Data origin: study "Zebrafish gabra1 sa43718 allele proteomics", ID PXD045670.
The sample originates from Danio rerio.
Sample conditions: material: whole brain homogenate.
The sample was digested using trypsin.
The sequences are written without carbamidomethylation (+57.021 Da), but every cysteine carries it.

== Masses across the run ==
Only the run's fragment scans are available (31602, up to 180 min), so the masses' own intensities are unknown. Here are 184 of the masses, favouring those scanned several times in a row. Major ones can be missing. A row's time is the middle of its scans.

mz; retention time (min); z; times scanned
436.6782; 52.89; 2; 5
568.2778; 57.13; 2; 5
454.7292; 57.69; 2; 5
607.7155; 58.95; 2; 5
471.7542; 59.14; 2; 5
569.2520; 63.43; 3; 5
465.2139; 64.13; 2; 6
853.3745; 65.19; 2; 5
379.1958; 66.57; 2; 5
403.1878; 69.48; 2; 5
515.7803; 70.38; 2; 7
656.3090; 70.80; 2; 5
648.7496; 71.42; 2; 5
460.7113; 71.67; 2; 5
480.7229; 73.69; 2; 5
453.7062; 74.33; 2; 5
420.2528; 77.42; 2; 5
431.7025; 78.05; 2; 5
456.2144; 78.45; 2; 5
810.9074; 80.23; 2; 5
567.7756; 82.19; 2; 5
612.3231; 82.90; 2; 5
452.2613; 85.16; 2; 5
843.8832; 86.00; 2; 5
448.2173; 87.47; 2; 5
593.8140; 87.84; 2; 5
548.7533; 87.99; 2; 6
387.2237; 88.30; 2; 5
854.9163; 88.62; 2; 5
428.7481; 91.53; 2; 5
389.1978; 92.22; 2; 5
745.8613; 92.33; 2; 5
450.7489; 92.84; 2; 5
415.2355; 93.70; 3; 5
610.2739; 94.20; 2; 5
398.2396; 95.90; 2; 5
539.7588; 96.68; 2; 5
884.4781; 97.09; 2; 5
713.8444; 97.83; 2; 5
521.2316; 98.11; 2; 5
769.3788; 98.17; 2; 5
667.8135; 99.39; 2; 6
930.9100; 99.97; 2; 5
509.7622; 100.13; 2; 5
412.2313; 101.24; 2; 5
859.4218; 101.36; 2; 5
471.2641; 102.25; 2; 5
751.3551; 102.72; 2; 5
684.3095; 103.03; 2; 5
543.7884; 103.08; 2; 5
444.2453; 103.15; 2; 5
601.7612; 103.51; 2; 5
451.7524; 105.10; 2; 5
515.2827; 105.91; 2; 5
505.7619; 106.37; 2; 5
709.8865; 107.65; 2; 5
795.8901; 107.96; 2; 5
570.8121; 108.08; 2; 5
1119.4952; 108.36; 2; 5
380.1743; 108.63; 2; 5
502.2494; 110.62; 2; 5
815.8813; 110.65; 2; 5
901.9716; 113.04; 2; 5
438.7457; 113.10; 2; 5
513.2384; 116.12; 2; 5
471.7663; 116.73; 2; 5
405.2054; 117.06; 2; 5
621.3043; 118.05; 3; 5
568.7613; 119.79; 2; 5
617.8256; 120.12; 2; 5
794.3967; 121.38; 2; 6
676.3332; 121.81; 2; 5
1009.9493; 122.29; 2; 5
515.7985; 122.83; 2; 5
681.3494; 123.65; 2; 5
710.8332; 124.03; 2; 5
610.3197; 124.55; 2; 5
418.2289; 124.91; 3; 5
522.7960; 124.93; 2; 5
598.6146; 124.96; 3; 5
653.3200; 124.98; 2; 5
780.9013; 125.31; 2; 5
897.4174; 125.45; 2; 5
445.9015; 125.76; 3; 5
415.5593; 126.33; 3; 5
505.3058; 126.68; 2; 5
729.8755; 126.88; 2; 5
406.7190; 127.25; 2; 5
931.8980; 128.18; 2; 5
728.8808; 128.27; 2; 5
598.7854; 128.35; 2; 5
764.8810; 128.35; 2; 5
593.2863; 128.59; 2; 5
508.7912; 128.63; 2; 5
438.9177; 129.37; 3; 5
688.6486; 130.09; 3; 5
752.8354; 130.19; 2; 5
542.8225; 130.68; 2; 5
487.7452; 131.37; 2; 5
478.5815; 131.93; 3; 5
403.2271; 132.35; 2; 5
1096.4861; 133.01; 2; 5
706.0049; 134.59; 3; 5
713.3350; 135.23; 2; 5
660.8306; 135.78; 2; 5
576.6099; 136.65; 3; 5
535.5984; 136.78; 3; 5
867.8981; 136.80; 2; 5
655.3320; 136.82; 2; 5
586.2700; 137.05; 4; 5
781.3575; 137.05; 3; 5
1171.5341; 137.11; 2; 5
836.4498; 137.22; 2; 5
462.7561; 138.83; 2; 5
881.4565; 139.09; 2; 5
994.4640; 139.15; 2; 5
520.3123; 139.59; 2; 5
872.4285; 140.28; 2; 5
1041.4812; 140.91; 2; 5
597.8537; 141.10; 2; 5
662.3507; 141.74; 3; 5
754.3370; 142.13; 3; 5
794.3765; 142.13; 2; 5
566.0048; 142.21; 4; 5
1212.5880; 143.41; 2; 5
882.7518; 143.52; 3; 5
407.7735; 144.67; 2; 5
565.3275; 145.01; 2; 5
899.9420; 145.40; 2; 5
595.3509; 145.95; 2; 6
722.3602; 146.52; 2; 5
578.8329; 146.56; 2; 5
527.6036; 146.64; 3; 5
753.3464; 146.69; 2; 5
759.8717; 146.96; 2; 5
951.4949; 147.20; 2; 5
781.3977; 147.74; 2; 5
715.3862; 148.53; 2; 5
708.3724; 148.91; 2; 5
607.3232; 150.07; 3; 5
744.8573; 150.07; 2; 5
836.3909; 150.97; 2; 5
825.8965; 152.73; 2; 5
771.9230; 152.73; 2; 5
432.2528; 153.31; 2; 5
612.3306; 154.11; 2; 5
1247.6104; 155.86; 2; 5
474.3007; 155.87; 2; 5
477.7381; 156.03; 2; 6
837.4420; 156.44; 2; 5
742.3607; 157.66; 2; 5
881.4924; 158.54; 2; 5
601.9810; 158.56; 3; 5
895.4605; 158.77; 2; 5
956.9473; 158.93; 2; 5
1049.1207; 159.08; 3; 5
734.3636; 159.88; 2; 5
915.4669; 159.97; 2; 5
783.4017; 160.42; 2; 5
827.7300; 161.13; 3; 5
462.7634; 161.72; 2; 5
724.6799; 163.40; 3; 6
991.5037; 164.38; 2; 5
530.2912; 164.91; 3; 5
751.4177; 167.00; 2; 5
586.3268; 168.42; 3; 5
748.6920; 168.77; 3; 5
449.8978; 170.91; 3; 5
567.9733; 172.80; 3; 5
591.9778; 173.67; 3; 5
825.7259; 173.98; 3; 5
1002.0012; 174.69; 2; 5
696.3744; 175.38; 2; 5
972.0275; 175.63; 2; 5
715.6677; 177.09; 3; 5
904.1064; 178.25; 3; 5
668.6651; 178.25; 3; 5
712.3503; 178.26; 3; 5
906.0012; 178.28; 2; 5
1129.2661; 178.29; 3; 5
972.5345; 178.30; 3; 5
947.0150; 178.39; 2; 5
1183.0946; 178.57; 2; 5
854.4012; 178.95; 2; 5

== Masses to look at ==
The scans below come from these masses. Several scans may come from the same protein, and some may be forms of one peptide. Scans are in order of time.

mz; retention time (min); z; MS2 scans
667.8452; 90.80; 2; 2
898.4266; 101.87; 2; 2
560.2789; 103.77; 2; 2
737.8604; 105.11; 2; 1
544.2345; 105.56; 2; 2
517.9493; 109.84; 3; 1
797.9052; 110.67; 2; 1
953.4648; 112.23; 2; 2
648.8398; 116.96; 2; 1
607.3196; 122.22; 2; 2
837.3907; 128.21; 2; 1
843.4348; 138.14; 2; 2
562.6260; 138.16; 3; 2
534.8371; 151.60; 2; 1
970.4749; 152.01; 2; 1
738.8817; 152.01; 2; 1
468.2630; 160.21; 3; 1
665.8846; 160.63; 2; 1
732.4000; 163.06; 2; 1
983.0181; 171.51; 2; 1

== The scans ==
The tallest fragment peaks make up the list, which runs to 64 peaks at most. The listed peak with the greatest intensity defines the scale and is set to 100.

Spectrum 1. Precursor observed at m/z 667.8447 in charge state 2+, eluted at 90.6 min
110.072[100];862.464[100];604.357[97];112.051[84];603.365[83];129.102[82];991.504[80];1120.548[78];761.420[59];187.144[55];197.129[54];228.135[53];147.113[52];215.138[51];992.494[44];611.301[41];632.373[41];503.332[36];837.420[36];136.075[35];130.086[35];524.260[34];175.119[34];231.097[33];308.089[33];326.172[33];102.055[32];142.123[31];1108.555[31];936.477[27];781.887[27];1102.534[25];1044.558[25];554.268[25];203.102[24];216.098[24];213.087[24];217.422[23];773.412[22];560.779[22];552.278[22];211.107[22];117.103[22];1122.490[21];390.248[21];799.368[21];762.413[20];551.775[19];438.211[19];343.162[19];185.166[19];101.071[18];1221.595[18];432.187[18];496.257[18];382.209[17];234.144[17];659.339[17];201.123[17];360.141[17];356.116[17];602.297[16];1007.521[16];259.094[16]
Assignment: LTEETEELRSK, probability 99%
Protein: Titin isoform X1 (ttn.1, A0AC58GHJ4)
Assigned peaks: y7 (862.464), y1-H2O (129.102), y8 (991.504), y9 (1120.548), y6 (761.420), a2 (187.144), b2-H2O (197.129), y1 (147.113), b2 (215.138), y10^2 (611.301), y5 (632.373), y4 (503.332), y1-NH3 (130.086), b3-H2O (326.172), imm(E) (102.055), y9-H2O (1102.534), y9^2 (560.779), y9-H2O^2 M+1 (552.278), y3 (390.248), y9-H2O^2 (551.775), y10 (1221.595), y8^2 (496.257), y2 (234.144), TEE internal (360.141), y10-H2O^2 (602.297)

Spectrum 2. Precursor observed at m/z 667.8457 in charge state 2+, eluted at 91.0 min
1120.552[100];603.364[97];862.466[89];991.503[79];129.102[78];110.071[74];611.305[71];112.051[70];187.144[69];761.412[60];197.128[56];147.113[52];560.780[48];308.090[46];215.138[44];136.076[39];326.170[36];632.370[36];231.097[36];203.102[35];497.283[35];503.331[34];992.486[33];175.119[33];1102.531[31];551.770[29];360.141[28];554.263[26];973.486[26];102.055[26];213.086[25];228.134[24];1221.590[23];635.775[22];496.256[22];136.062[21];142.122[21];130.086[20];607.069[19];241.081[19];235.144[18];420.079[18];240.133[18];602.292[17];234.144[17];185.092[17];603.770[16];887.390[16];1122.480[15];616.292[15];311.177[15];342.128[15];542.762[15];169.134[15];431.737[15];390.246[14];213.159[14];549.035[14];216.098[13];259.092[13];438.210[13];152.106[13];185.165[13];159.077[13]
The same precursor as scan 1 and at about the same time. Shared peaks include that scan's y6, y7, y8, y8^2, y9, y9^2, y10 and y10^2.
Assignment: LTEETEELRSK, probability 99%
Protein: Titin isoform X1 (ttn.1, A0AC58GHJ4)
Assigned peaks: y9 (1120.552), y7 (862.466), y8 (991.503), y1-H2O (129.102), y10^2 (611.305), a2 (187.144), y6 (761.412), b2-H2O (197.128), y1 (147.113), y9^2 (560.780), b2 (215.138), b3-H2O (326.170), y5 (632.370), TE internal (231.097), TE-CO internal (203.102), y4 (503.331), y9-H2O (1102.531), y9-H2O^2 (551.770), TEE internal (360.141), y8-H2O (973.486), imm(E) (102.055), TE-H2O internal (213.086), y10 (1221.590), y8^2 (496.256), y1-NH3 (130.086), EE-H2O internal (241.081), y10-H2O^2 (602.292), y2 (234.144), TEE-H2O internal (342.128), b9-NH3^2 (542.762), y7^2 (431.737), y3 (390.246), EE internal (259.092)

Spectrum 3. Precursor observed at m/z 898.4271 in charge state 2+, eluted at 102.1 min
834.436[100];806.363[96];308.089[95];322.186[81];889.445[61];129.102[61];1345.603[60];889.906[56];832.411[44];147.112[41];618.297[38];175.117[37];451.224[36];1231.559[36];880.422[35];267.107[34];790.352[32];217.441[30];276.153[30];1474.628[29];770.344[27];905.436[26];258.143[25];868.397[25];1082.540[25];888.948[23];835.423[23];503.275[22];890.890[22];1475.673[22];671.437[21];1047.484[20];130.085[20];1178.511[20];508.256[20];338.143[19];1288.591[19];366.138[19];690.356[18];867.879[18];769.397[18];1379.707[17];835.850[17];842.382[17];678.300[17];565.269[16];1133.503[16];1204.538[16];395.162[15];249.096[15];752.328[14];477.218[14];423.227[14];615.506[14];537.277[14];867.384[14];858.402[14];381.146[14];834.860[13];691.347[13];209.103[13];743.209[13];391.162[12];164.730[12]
Assignment: IAHEGGPSGVTGDDNLEK, probability 99%
Protein: Titin isoform X1 (ttn.1, A0AC58GHJ4)
Assigned peaks: b9 (806.363), b3 (322.186), y1-H2O (129.102), y14 (1345.603), precursor-NH3^2 (889.906), y1 (147.112), y5 (618.297), b4 (451.224), y12 (1231.559), y7 (790.352), y2 (276.153), y15 (1474.628), b10 (905.436), y2-H2O (258.143), y4 (503.275), y10 (1047.484), y1-NH3 (130.085), b13 (1178.511), b5 (508.256), AHE internal (338.143), y13 (1288.591), b6 (565.269), AHEG internal (395.162), b16-NH3^2 (752.328), a4 (423.227), HEGG internal (381.146)

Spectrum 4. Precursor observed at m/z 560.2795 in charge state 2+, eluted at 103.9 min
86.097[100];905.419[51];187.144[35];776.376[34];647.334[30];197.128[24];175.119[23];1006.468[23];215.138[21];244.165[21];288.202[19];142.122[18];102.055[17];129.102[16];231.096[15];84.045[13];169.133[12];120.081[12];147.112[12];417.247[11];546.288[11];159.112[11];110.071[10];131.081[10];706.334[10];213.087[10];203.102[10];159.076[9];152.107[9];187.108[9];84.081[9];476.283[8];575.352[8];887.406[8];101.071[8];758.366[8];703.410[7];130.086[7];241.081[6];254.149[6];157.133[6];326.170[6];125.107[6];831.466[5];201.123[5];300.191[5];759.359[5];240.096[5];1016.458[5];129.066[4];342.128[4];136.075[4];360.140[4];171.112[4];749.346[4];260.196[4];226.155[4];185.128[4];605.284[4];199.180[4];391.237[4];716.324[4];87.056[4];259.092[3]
Compared with scan 1, this peptide measures about 215.13 Da lighter. Recurring here: scan 1's b2. Shifted by that mass: scan 1's y3 to 175.119 (y1 here), y4 to 288.202 (y2 here), y5 to 417.247 (y3 here), y6 to 546.288 (y4 here), y7 to 647.334 (y5 here).
Assignment: LTEETEELR, probability 99%
Protein: Titin isoform X1 (ttn.1, A0AC58GHJ4)
Assigned peaks: imm(L/I) (86.097), y7 (905.419), a2 (187.144), y6 (776.376), y5 (647.334), b2-H2O (197.128), y1 (175.119), y8 (1006.468), b2 (215.138), y2 (288.202), imm(E) (102.055), TE internal (231.096), imm(E-H2O) (84.045), y3 (417.247), y4 (546.288), TE-H2O internal (213.087), TE-CO internal (203.102), y7-H2O (887.406), y6-H2O (758.366), EE-H2O internal (241.081), b3-H2O (326.170), TEE-H2O internal (342.128), TEE internal (360.140), EE internal (259.092)
Another precursor seems to contribute: SAEQQVTSLR (2+), giving b2 (159.076), y4 (476.283), y5 (575.352), y6 (703.410), y7 (831.466)

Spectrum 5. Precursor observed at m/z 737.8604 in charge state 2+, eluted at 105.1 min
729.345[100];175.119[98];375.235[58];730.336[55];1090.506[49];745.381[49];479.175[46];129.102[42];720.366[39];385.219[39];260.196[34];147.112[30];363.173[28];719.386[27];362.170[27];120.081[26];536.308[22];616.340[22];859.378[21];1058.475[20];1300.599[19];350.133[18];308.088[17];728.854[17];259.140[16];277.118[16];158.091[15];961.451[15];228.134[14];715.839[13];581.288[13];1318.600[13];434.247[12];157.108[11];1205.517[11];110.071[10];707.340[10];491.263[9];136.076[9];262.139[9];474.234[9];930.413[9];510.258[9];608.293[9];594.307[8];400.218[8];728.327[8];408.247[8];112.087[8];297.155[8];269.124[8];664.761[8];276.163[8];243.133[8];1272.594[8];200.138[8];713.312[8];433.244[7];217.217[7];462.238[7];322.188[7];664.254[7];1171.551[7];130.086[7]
Assignment: RLDETDEAQLER, probability 99%
Protein: Titin isoform X1 (ttn.1, A0AC58GHJ4)
Assigned peaks: precursor-NH3^2 (729.345), y1 (175.119), b6 (730.336), y9 (1090.506), y6 (745.381), b3 (385.219), y5 (616.340), b7 (859.378), b9 (1058.475), b11 (1300.599), precursor-H2O^2 (728.854), y1-NH3 (158.091), y8 (961.451), y11 (1318.600), y1-H2O (157.108), y10 (1205.517), b8 (930.413), y3-NH3 (400.218), imm(R-NH3) (112.087), LE internal (243.133), b6-NH3 (713.312), b10 (1171.551)

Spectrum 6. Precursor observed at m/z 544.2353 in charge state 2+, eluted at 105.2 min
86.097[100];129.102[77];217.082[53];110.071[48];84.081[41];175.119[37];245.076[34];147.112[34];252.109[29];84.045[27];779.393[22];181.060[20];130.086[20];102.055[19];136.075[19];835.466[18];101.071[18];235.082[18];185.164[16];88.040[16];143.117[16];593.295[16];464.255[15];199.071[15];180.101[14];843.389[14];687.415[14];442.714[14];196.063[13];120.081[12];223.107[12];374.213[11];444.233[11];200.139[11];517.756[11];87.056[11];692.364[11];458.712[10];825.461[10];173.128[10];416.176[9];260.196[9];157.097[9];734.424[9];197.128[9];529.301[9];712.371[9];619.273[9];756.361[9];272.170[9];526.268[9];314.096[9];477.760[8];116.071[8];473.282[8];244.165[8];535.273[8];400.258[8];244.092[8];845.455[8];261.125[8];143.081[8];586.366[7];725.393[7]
Assignment: DESYEGM[Oxidation]LK, probability 99%
Protein: Titin isoform X1 (ttn.1, A0AC58GHJ4)
Assigned peaks: imm(L/I) (86.097), y1-H2O (129.102), a2 (217.082), imm(K-NH3) (84.081), b2 (245.076), y1 (147.112), imm(E-H2O) (84.045), y7-CH4SO (779.393), y1-NH3 (130.086), imm(E) (102.055), imm(Y) (136.075), a1 (88.040), y5 (593.295), y4 (464.255), y7 (843.389), y6-CH4SO (692.364), y2 (260.196), y6 (756.361), b3-H2O (314.096), y4-CH4SO (400.258)

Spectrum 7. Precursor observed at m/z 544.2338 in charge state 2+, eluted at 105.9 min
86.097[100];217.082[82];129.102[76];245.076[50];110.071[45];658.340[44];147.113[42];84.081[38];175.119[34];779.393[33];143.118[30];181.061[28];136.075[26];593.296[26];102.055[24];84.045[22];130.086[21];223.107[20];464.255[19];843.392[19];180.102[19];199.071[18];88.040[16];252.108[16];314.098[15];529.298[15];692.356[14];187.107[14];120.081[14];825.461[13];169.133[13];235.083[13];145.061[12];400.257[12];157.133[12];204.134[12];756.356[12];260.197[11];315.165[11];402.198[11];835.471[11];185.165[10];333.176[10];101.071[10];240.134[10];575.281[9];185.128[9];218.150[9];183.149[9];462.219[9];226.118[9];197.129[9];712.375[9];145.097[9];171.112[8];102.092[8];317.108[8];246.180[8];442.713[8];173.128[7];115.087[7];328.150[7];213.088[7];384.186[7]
The same precursor as scan 6. Recurring here: scan 6's b2, y1, y2, y4, y5, y6 and y7.
Assignment: DESYEGM[Oxidation]LK, probability 99%
Protein: Titin isoform X1 (ttn.1, A0AC58GHJ4)
Assigned peaks: imm(L/I) (86.097), a2 (217.082), y1-H2O (129.102), b2 (245.076), y1 (147.113), imm(K-NH3) (84.081), y7-CH4SO (779.393), imm(Y) (136.075), y5 (593.296), imm(E) (102.055), imm(E-H2O) (84.045), y1-NH3 (130.086), y4 (464.255), y7 (843.392), a1 (88.040), b3-H2O (314.098), y5-CH4SO (529.298), y6-CH4SO (692.356), y4-CH4SO (400.257), y6 (756.356), y2 (260.197), y5-H2O (575.281)

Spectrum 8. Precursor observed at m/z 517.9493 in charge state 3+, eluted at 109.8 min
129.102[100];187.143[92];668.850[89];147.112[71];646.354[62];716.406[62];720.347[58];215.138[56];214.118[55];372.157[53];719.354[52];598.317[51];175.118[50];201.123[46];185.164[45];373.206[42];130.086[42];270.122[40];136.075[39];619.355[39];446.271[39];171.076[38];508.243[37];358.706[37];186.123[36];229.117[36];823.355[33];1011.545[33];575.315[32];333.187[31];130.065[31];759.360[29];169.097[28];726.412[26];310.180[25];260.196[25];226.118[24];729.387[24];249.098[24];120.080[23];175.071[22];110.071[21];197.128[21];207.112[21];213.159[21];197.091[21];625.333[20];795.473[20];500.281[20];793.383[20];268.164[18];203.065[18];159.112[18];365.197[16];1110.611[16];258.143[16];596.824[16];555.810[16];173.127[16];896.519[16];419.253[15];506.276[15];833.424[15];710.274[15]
Assignment: VNVEVDAVKPQPEK, probability 99%
Protein: Titin isoform X1 (ttn.1, A0AC58GHJ4)
Assigned peaks: y1-H2O (129.102), y1 (147.112), b2 (214.118), y5 (598.317), y3 (373.206), y1-NH3 (130.086), a2 (186.123), y9 (1011.545), y6 (726.412), b2-NH3 (197.091), y10 (1110.611), y2-H2O (258.143), y10^2 (555.810), y8 (896.519), y9^2 (506.276)

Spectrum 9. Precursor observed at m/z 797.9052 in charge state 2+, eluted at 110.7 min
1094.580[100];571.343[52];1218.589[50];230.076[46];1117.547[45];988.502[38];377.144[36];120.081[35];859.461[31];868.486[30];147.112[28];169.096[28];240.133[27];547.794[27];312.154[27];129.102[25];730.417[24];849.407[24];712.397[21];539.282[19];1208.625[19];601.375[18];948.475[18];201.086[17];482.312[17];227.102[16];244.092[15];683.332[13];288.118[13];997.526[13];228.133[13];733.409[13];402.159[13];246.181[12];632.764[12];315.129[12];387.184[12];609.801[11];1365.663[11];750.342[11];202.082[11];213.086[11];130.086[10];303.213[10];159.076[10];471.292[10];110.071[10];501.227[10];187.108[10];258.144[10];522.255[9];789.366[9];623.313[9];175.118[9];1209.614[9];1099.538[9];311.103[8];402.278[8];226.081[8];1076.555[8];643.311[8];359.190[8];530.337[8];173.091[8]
Assignment: VSAENPEGVTEHVVK, probability 99%
Protein: Titin isoform X1 (ttn.1, A0AC58GHJ4)
Assigned peaks: y10 (1094.580), y8 (868.486), y1 (147.112), b2-H2O (169.096), b3-H2O (240.133), y10^2 (547.794), y1-H2O (129.102), y6 (712.397), y10-NH3^2 (539.282), y11 (1208.625), y4 (482.312), SAE internal (288.118), y9 (997.526), SAEN internal (402.159), y2 (246.181), AEN internal (315.129), b4 (387.184), y1-NH3 (130.086), imm(H) (110.071), b5 (501.227), b2 (187.108), b3 (258.144), a4 (359.190)

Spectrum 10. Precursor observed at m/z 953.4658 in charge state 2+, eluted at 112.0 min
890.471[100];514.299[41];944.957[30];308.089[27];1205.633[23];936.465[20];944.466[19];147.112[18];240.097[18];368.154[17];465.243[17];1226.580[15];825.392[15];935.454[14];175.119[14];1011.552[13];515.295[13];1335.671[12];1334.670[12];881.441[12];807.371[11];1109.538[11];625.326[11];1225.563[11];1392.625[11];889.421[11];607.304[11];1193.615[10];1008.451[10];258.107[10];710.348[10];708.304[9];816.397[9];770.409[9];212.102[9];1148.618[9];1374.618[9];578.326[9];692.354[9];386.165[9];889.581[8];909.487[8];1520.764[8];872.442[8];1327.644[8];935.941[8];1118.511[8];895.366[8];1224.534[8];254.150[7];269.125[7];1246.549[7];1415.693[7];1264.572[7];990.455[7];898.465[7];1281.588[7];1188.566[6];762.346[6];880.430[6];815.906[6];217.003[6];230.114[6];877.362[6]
Assignment: EQQWEGHLQQQPNGVK, probability 99%
Protein: Titin isoform X1 (ttn.1, A0AC58GHJ4)
Assigned peaks: y5 (514.299), precursor-NH3^2 (944.957), y11 (1205.633), precursor-H2O^2 (944.466), y1 (147.112), b2-H2O (240.097), b3-H2O (368.154), y9 (1011.552), y12 M+1 (1335.671), y12 (1334.670), y8-NH3 (881.441), y6-NH3 (625.326), b11 (1392.625), b8 (1008.451), b2 (258.107), y14-NH3^2 (816.397), y7 (770.409), PN internal (212.102), y10 (1148.618), b11-H2O (1374.618), b3 (386.165), y13 (1520.764), b9-H2O (1118.511), b7 (895.366), PNG internal (269.125), b10-H2O (1246.549), b10 (1264.572), b8-H2O (990.455), y8 (898.465), y15-NH3^2 (880.430), y14-H2O^2 (815.906), a2 (230.114), b7-H2O (877.362)

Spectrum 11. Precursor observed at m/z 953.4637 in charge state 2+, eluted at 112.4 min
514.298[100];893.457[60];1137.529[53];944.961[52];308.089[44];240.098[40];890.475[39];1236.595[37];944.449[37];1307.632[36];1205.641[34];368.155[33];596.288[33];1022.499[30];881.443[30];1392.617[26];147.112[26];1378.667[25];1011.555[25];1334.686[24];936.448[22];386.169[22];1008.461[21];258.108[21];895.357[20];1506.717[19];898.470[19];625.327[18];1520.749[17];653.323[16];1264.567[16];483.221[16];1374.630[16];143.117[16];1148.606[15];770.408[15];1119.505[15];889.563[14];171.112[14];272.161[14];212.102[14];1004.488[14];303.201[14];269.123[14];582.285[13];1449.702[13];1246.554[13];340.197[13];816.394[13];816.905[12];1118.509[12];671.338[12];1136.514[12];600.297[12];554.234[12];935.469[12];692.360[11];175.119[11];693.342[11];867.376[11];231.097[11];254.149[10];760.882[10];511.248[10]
Same precursor as scan 10 and at about the same time. Shared peaks include scan 10's y5, y7, y8, y9, y10, y11, y12 and y13.
Assignment: EQQWEGHLQQQPNGVK, probability 99%
Protein: Titin isoform X1 (ttn.1, A0AC58GHJ4)
Assigned peaks: y5 (514.298), precursor-NH3^2 (944.961), b2-H2O (240.098), precursor-H2O^2 (944.449), y11 (1205.641), b3-H2O (368.155), y8-NH3 (881.443), b11 (1392.617), y1 (147.112), y9 (1011.555), y12 (1334.686), b3 (386.169), b8 (1008.461), b2 (258.108), b7 (895.357), y8 (898.470), y6-NH3 (625.327), y13 (1520.749), b10 (1264.567), b11-H2O (1374.630), y10 (1148.606), y7 (770.408), b9-NH3 (1119.505), PN internal (212.102), y3 (303.201), PNG internal (269.123), b10-H2O (1246.554), y14-NH3^2 (816.394), b9-H2O (1118.509), b9 (1136.514), b4-H2O (554.234), a7 (867.376), y13^2 (760.882)

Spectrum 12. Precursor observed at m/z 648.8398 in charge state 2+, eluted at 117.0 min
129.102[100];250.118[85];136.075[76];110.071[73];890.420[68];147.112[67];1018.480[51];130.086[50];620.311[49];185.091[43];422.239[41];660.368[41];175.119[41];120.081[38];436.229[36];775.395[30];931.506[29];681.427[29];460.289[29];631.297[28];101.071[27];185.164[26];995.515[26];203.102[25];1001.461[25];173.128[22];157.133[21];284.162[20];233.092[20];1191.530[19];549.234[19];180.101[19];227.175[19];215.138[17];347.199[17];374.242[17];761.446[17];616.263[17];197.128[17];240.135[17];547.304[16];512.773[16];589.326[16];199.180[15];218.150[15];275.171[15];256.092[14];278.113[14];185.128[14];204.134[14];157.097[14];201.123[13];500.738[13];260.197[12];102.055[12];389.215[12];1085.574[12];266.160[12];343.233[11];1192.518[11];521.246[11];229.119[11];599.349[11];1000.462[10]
Assignment: TTVSM[Oxidation]TLTVEAK, probability 99%
Protein: Titin isoform X1 (ttn.1, A0AC58GHJ4)
Assigned peaks: y1-H2O (129.102), y1 (147.112), y1-NH3 (130.086), b2-H2O (185.091), y9-CH4SO (931.506), y9 (995.515), b2 (203.102), b3-H2O (284.162), y3 (347.199), y7 (761.446), y5 (547.304), y2 (218.150), y2-NH3 (201.123), imm(E) (102.055)

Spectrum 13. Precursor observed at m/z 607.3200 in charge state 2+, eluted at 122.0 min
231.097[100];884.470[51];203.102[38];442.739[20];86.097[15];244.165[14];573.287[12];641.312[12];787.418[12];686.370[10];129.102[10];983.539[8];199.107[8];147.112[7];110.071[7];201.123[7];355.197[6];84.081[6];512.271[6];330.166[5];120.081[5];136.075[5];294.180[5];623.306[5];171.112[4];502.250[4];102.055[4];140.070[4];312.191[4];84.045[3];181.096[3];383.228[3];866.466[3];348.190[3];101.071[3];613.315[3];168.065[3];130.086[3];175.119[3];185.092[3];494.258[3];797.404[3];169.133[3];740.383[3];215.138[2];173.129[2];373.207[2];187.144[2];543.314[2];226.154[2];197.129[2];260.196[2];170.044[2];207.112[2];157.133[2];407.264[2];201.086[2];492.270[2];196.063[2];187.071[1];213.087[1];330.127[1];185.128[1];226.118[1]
Assignment: TEVPTIAEEPK, probability 99%
Protein: Titin isoform X1 (ttn.1, A0AC58GHJ4)
Assigned peaks: b2 (231.097), y8 (884.470), a2 (203.102), y8^2 (442.739), imm(L/I) (86.097), y2 (244.165), y5 (573.287), PTIAEE internal (641.312), y7 (787.418), y6 (686.370), y1-H2O (129.102), y9 (983.539), PT internal (199.107), y1 (147.112), y3-H2O (355.197), imm(K-NH3) (84.081), PTIAE internal (512.271), b3 (330.166), PTI-H2O internal (294.180), PT-CO internal (171.112), y4 (502.250), imm(E) (102.055), PTI internal (312.191), imm(E-H2O) (84.045), PT-H2O internal (181.096), PTIA internal (383.228), y8-H2O (866.466), y1-NH3 (130.086), VP-CO internal (169.133), TI internal (215.138), y3 (373.207), TI-CO internal (187.144), y2-H2O (226.154), VP internal (197.129), IA-CO internal (157.133), AE internal (201.086), y9^2 (492.270), b2-H2O (213.087), AEE internal (330.127), IA internal (185.128)

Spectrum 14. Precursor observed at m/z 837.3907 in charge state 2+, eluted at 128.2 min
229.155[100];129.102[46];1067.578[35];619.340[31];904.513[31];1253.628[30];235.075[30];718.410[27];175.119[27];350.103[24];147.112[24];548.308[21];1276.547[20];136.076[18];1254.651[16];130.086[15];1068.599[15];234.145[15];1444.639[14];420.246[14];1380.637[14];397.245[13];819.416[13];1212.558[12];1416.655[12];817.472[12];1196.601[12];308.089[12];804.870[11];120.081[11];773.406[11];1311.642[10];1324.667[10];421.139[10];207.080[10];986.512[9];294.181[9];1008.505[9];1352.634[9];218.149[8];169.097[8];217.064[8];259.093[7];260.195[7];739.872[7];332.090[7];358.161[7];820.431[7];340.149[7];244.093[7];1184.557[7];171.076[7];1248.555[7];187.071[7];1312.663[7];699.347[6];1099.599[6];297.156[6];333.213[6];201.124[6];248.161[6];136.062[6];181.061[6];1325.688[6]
Assignment: M[Oxidation]SDAGEYSVVAGASVSK, probability 99%
Protein: Titin isoform X1 (ttn.1, A0AC58GHJ4)
Assigned peaks: y1-H2O (129.102), y11 (1067.578), y7 (619.340), y10 (904.513), y13 (1253.628), b2 (235.075), y8 (718.410), b3 (350.103), y1 (147.112), y6 (548.308), imm(Y) (136.076), y1-NH3 (130.086), y2 (234.145), y4 (420.246), y9 (817.472), y12 (1196.601), y14 (1324.667), b4 (421.139), a2 (207.080), b2-H2O (217.064), b3-H2O (332.090), DAG internal (244.093), b2-CH4SO (171.076), DA internal (187.071), y3 (333.213)

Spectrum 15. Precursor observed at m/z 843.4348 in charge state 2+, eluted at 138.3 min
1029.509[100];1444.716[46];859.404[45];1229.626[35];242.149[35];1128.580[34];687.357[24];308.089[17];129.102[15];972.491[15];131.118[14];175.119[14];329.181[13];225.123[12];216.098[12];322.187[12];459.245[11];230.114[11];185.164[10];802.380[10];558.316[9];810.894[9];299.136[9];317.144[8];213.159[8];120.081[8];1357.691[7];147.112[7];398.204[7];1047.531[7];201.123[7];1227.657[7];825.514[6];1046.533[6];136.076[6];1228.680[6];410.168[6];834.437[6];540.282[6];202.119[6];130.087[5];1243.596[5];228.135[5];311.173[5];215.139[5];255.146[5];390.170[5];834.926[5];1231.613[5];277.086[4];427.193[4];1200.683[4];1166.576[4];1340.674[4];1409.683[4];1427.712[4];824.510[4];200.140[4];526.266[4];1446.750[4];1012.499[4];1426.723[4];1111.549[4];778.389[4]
Assignment: IQSQTVGLGDEVHFR, probability 99%
Protein: Titin isoform X1 (ttn.1, A0AC58GHJ4)
Assigned peaks: y9 (1029.509), y13 (1444.716), y7 (859.404), y11 (1229.626), b2 (242.149), y10 (1128.580), y5 (687.357), y8 (972.491), y1 (175.119), b3 (329.181), b2-NH3 (225.123), QS internal (216.098), y2 (322.187), y3 (459.245), QT internal (230.114), y6 (802.380), y4 (558.316), SQT-H2O internal (299.136), SQT internal (317.144), imm(F) (120.081), y12 (1357.691), TV internal (201.123), b5-H2O (540.282), QT-CO internal (202.119), GLG internal (228.135), b3-H2O (311.173), precursor-NH3^2 (834.926), y10-NH3 (1111.549)

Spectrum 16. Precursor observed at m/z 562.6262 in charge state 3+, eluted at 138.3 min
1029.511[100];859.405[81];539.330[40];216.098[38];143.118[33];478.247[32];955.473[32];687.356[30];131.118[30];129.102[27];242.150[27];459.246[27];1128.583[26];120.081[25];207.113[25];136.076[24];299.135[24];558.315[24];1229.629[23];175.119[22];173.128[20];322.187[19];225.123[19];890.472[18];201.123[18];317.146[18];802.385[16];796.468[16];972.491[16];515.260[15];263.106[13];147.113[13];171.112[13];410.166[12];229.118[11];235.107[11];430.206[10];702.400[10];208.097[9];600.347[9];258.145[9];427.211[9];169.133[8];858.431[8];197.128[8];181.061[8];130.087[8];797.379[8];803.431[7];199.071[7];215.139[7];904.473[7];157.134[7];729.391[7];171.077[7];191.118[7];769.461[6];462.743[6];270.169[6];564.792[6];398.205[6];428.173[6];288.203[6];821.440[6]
Same neutral mass as scan 15, at another charge and at about the same time. Shared peaks include scan 15's y4, y5, y6, y7, y8, y9, y10 and y11.
Assignment: IQSQTVGLGDEVHFR, probability 99%
Protein: Titin isoform X1 (ttn.1, A0AC58GHJ4)
Assigned peaks: y9 (1029.511), y7 (859.405), QS internal (216.098), GL-CO internal (143.118), y5 (687.356), b2 (242.150), y3 (459.246), y10 (1128.583), imm(F) (120.081), SQT-H2O internal (299.135), y4 (558.315), y11 (1229.629), y1 (175.119), TV-CO internal (173.128), y2 (322.187), b2-NH3 (225.123), TV internal (201.123), SQT internal (317.146), y6 (802.385), y8 (972.491), y9^2 (515.260), GL internal (171.112), EV internal (229.118), y7^2 (430.206), TVG internal (258.145), y10^2 (564.792)

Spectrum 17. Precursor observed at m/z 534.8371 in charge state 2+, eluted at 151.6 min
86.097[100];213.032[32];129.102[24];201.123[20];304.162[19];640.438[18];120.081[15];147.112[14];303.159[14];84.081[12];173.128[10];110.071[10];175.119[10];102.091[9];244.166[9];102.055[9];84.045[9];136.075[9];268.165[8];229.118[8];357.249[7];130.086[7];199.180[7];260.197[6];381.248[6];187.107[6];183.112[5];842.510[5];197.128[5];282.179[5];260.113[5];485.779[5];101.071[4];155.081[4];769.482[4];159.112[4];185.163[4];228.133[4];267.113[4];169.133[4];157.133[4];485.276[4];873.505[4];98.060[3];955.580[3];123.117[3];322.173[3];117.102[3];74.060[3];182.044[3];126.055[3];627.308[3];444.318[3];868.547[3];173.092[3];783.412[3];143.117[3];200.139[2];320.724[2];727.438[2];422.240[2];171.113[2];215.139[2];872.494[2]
Assignment: LSVEPVAIIK, probability 99%
Protein: Titin isoform X1 (ttn.1, A0AC58GHJ4)
Assigned peaks: imm(L/I) (86.097), y1-H2O (129.102), b2 (201.123), y6 (640.438), y1 (147.112), imm(K-NH3) (84.081), a2 (173.128), imm(E) (102.055), imm(E-H2O) (84.045), PVA internal (268.165), y1-NH3 (130.086), y2 (260.197), PVAI internal (381.248), b2-H2O (183.112), b3-H2O (282.179), y7 (769.482), y9 (955.580), y4 (444.318), y8 (868.547), y6^2 (320.724)

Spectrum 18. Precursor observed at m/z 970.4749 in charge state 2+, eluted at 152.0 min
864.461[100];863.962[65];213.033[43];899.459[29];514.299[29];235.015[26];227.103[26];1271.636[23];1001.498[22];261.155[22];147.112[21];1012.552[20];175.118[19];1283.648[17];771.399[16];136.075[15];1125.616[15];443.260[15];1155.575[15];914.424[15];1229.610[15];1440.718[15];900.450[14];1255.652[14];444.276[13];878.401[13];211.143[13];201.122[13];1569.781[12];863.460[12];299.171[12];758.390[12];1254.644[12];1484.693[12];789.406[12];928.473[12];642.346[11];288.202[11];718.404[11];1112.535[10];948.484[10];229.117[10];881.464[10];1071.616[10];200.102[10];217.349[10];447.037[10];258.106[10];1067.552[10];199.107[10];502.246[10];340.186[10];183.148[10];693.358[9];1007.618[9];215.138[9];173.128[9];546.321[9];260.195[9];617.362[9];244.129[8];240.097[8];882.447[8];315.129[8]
Assignment: IPSSAGSDSAWYTATAINK, probability 99%
Protein: Titin isoform X1 (ttn.1, A0AC58GHJ4)
Assigned peaks: y2 (261.155), y1 (147.112), imm(Y) (136.075), b2 (211.143), y8-H2O (863.460), AIN internal (299.171), y14 (1484.693), y7 (718.404), y8 (881.464), y9 (1067.552), a2 (183.148), y5 (546.321), y6 (617.362), y2-NH3 (244.129)

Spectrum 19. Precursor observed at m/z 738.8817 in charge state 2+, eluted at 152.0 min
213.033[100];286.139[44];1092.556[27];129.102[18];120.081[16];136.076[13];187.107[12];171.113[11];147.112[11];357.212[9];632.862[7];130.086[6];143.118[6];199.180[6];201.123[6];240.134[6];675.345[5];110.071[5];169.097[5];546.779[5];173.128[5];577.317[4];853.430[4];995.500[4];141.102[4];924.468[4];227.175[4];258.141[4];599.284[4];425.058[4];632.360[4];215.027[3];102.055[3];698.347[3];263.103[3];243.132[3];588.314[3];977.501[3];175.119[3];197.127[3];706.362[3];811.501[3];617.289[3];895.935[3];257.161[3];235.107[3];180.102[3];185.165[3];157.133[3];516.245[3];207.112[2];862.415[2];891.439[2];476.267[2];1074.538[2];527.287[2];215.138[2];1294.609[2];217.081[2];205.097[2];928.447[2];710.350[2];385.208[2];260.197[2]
Assignment: VADVPAAFETVTEK, probability 99%
Protein: Titin isoform X1 (ttn.1, A0AC58GHJ4)
Assigned peaks: b3 (286.139), y10 (1092.556), y1-H2O (129.102), imm(F) (120.081), b2 (171.113), y1 (147.112), a4 (357.212), y1-NH3 (130.086), a2 (143.118), PAA internal (240.134), y10^2 (546.779), y5 (577.317), y7 (853.430), y9 (995.500), y8 (924.468), a3 (258.141), imm(E) (102.055), y9-H2O (977.501), y6 (706.362), PAAFET internal (617.289), PAAFE internal (516.245), y4 (476.267), y10-H2O (1074.538), b4 (385.208)

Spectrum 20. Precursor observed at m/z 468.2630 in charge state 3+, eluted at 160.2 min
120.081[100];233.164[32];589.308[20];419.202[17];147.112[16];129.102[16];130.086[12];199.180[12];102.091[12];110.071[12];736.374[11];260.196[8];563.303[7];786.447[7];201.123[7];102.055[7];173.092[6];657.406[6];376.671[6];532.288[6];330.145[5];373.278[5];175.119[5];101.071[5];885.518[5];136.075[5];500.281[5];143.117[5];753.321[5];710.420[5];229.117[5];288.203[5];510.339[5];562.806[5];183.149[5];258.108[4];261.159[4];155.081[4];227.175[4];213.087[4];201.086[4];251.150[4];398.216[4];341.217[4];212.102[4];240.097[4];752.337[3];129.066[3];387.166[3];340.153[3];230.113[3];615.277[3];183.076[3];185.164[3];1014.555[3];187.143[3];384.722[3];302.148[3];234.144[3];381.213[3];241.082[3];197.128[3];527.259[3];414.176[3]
Assignment: FIQEVEFHLLK, probability 99%
Protein: Titin isoform X1 (ttn.1, A0AC58GHJ4)
Assigned peaks: imm(F) (120.081), a2 (233.164), y1 (147.112), y1-H2O (129.102), y1-NH3 (130.086), LL-CO internal (199.180), imm(H) (110.071), y2 (260.196), y9-NH3^2 (563.303), y6 (786.447), EV-CO internal (201.123), imm(E) (102.055), y5 (657.406), y3 (373.278), imm(Q) (101.071), y7 (885.518), EV internal (229.117), y4 (510.339), y9-H2O^2 (562.806), QE internal (258.108), b2 (261.159), LL internal (227.175), HL internal (251.150), FHL internal (398.216), QE-H2O internal (240.097), QE-CO internal (230.113), y8 (1014.555), y3^2 (187.143), y6-H2O^2 (384.722), EFHL internal (527.259), EFH internal (414.176)

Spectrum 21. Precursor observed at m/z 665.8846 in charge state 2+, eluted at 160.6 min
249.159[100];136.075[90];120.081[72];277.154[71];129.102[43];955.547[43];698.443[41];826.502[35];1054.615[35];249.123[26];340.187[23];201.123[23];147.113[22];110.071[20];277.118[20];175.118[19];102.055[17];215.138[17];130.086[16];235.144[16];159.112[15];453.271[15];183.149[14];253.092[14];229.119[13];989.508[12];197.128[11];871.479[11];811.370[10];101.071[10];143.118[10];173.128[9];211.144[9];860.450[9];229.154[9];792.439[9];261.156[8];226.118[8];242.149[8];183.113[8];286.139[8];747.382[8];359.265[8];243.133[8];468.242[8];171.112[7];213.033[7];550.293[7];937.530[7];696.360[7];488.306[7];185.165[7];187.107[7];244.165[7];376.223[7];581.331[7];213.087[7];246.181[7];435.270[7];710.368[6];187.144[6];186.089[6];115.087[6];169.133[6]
Assignment: LYVEGAPLEIVK, probability 99%
Protein: Titin isoform X1 (ttn.1, A0AC58GHJ4)
Assigned peaks: a2 (249.159), imm(Y) (136.075), b2 (277.154), y1-H2O (129.102), y9 (955.547), y6 (698.443), y8 (826.502), y10 (1054.615), PLE internal (340.187), VE-CO internal (201.123), y1 (147.113), imm(E) (102.055), LE-CO internal (215.138), y1-NH3 (130.086), PLEI internal (453.271), PL-CO internal (183.149), VE internal (229.119), PL internal (211.144), y2-NH3 (229.154), GAP internal (226.118), VEG internal (286.139), y3 (359.265), LE internal (243.133), y9-H2O (937.530), y4 (488.306), b3 (376.223), y2 (246.181)

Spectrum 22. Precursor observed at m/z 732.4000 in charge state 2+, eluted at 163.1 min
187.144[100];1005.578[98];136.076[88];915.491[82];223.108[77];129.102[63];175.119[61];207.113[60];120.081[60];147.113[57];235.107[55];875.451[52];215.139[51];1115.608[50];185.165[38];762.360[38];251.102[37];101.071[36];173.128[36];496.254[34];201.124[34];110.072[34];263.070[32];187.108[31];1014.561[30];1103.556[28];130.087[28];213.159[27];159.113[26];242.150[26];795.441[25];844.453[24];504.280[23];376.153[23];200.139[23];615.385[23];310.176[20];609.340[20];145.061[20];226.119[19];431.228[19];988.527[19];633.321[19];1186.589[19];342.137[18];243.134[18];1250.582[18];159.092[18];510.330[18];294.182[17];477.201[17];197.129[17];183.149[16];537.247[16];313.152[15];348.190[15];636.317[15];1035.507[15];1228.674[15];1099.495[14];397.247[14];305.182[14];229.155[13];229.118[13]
Assignment: VSGSQPLSVIWYK, probability 99%
Protein: Titin isoform X1 (ttn.1, A0AC58GHJ4)
Assigned peaks: y8 (1005.578), imm(Y) (136.076), y1-H2O (129.102), y1 (147.113), imm(Q) (101.071), y3 (496.254), b2 (187.108), y1-NH3 (130.087), a2 (159.113), y6 (795.441), y2 (310.176), y4 (609.340), b3-H2O (226.119), imm(W) (159.092), PLSVI internal (510.330), b4-H2O (313.152), PLSV internal (397.247)
Another precursor seems to contribute: TIM[Oxidation]DLLEEAQASK (2+), giving b2 (215.139), y3 (305.182), b4 (477.201), y5 (504.280), y6 (633.321), y7 (762.360), y8 (875.451), y9 (988.527), y10 (1103.556)

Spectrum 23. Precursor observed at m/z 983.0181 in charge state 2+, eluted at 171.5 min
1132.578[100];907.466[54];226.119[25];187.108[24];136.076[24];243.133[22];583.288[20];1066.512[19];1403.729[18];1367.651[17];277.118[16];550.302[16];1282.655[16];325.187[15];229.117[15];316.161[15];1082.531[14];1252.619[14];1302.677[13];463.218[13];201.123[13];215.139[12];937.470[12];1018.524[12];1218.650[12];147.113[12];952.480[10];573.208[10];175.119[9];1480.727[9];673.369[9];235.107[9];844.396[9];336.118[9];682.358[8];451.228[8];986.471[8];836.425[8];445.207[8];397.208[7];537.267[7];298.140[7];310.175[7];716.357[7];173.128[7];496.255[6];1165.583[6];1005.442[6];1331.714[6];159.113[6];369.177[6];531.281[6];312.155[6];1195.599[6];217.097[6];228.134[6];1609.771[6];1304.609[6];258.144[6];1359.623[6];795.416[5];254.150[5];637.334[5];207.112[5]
Assignment: FSVEVTGIPQPQVSWYK, probability 90%
Protein: Titin isoform X1 (ttn.1, A0AC58GHJ4)
Assigned peaks: y9 (1132.578), y7 (907.466), imm(Y) (136.076), y4 (583.288), y12 (1403.729), PQPQV internal (550.302), PQV internal (325.187), y11 (1302.677), b4 (463.218), y1 (147.113), b2 (235.107), y5 (682.358), PQPQ internal (451.228), b4-H2O (445.207), y2 (310.175), y3 (496.255), b2-H2O (217.097), VTG internal (258.144), PQPQVS internal (637.334), a2 (207.112)

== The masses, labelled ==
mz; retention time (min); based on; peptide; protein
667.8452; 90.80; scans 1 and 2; LTEETEELRSK; ttn.1
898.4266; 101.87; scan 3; IAHEGGPSGVTGDDNLEK; ttn.1
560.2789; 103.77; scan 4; LTEETEELR; ttn.1
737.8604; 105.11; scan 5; RLDETDEAQLER; ttn.1
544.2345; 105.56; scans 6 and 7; DESYEGM[Oxidation]LK; ttn.1
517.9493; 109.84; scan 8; VNVEVDAVKPQPEK; ttn.1
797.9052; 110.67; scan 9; VSAENPEGVTEHVVK; ttn.1
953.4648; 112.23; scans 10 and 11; EQQWEGHLQQQPNGVK; ttn.1
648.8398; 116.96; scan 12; TTVSM[Oxidation]TLTVEAK; ttn.1
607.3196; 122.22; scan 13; TEVPTIAEEPK; ttn.1
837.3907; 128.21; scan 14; M[Oxidation]SDAGEYSVVAGASVSK; ttn.1
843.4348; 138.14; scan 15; IQSQTVGLGDEVHFR; ttn.1
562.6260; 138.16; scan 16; IQSQTVGLGDEVHFR; ttn.1
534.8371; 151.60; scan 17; LSVEPVAIIK; ttn.1
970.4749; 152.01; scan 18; IPSSAGSDSAWYTATAINK; ttn.1
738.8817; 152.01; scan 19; VADVPAAFETVTEK; ttn.1
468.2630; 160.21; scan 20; FIQEVEFHLLK; ttn.1
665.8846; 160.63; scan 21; LYVEGAPLEIVK; ttn.1
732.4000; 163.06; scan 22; VSGSQPLSVIWYK; ttn.1
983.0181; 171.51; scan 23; FSVEVTGIPQPQVSWYK; ttn.1

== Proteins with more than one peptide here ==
- Scans 1, 2, 3, 4, 5, 6, 7, 8, 9, 10, 11, 12, 13, 14, 15, 16, 17, 18, 19, 20, 21, 22 and 23: 19 peptides of Titin isoform X1 (ttn.1, A0AC58GHJ4). These scans cover residues 360-375, 645-669, 703-713, 867-878, 964-975, 1042-1060, 1070-1083, 1246-1263, 1337-1351, 1418-1428, 1452-1460, 1512-1526, 1688-1699, 1956-1965, 2549-2565, 2686-2702 and 3409-3421 of its 27553 residues.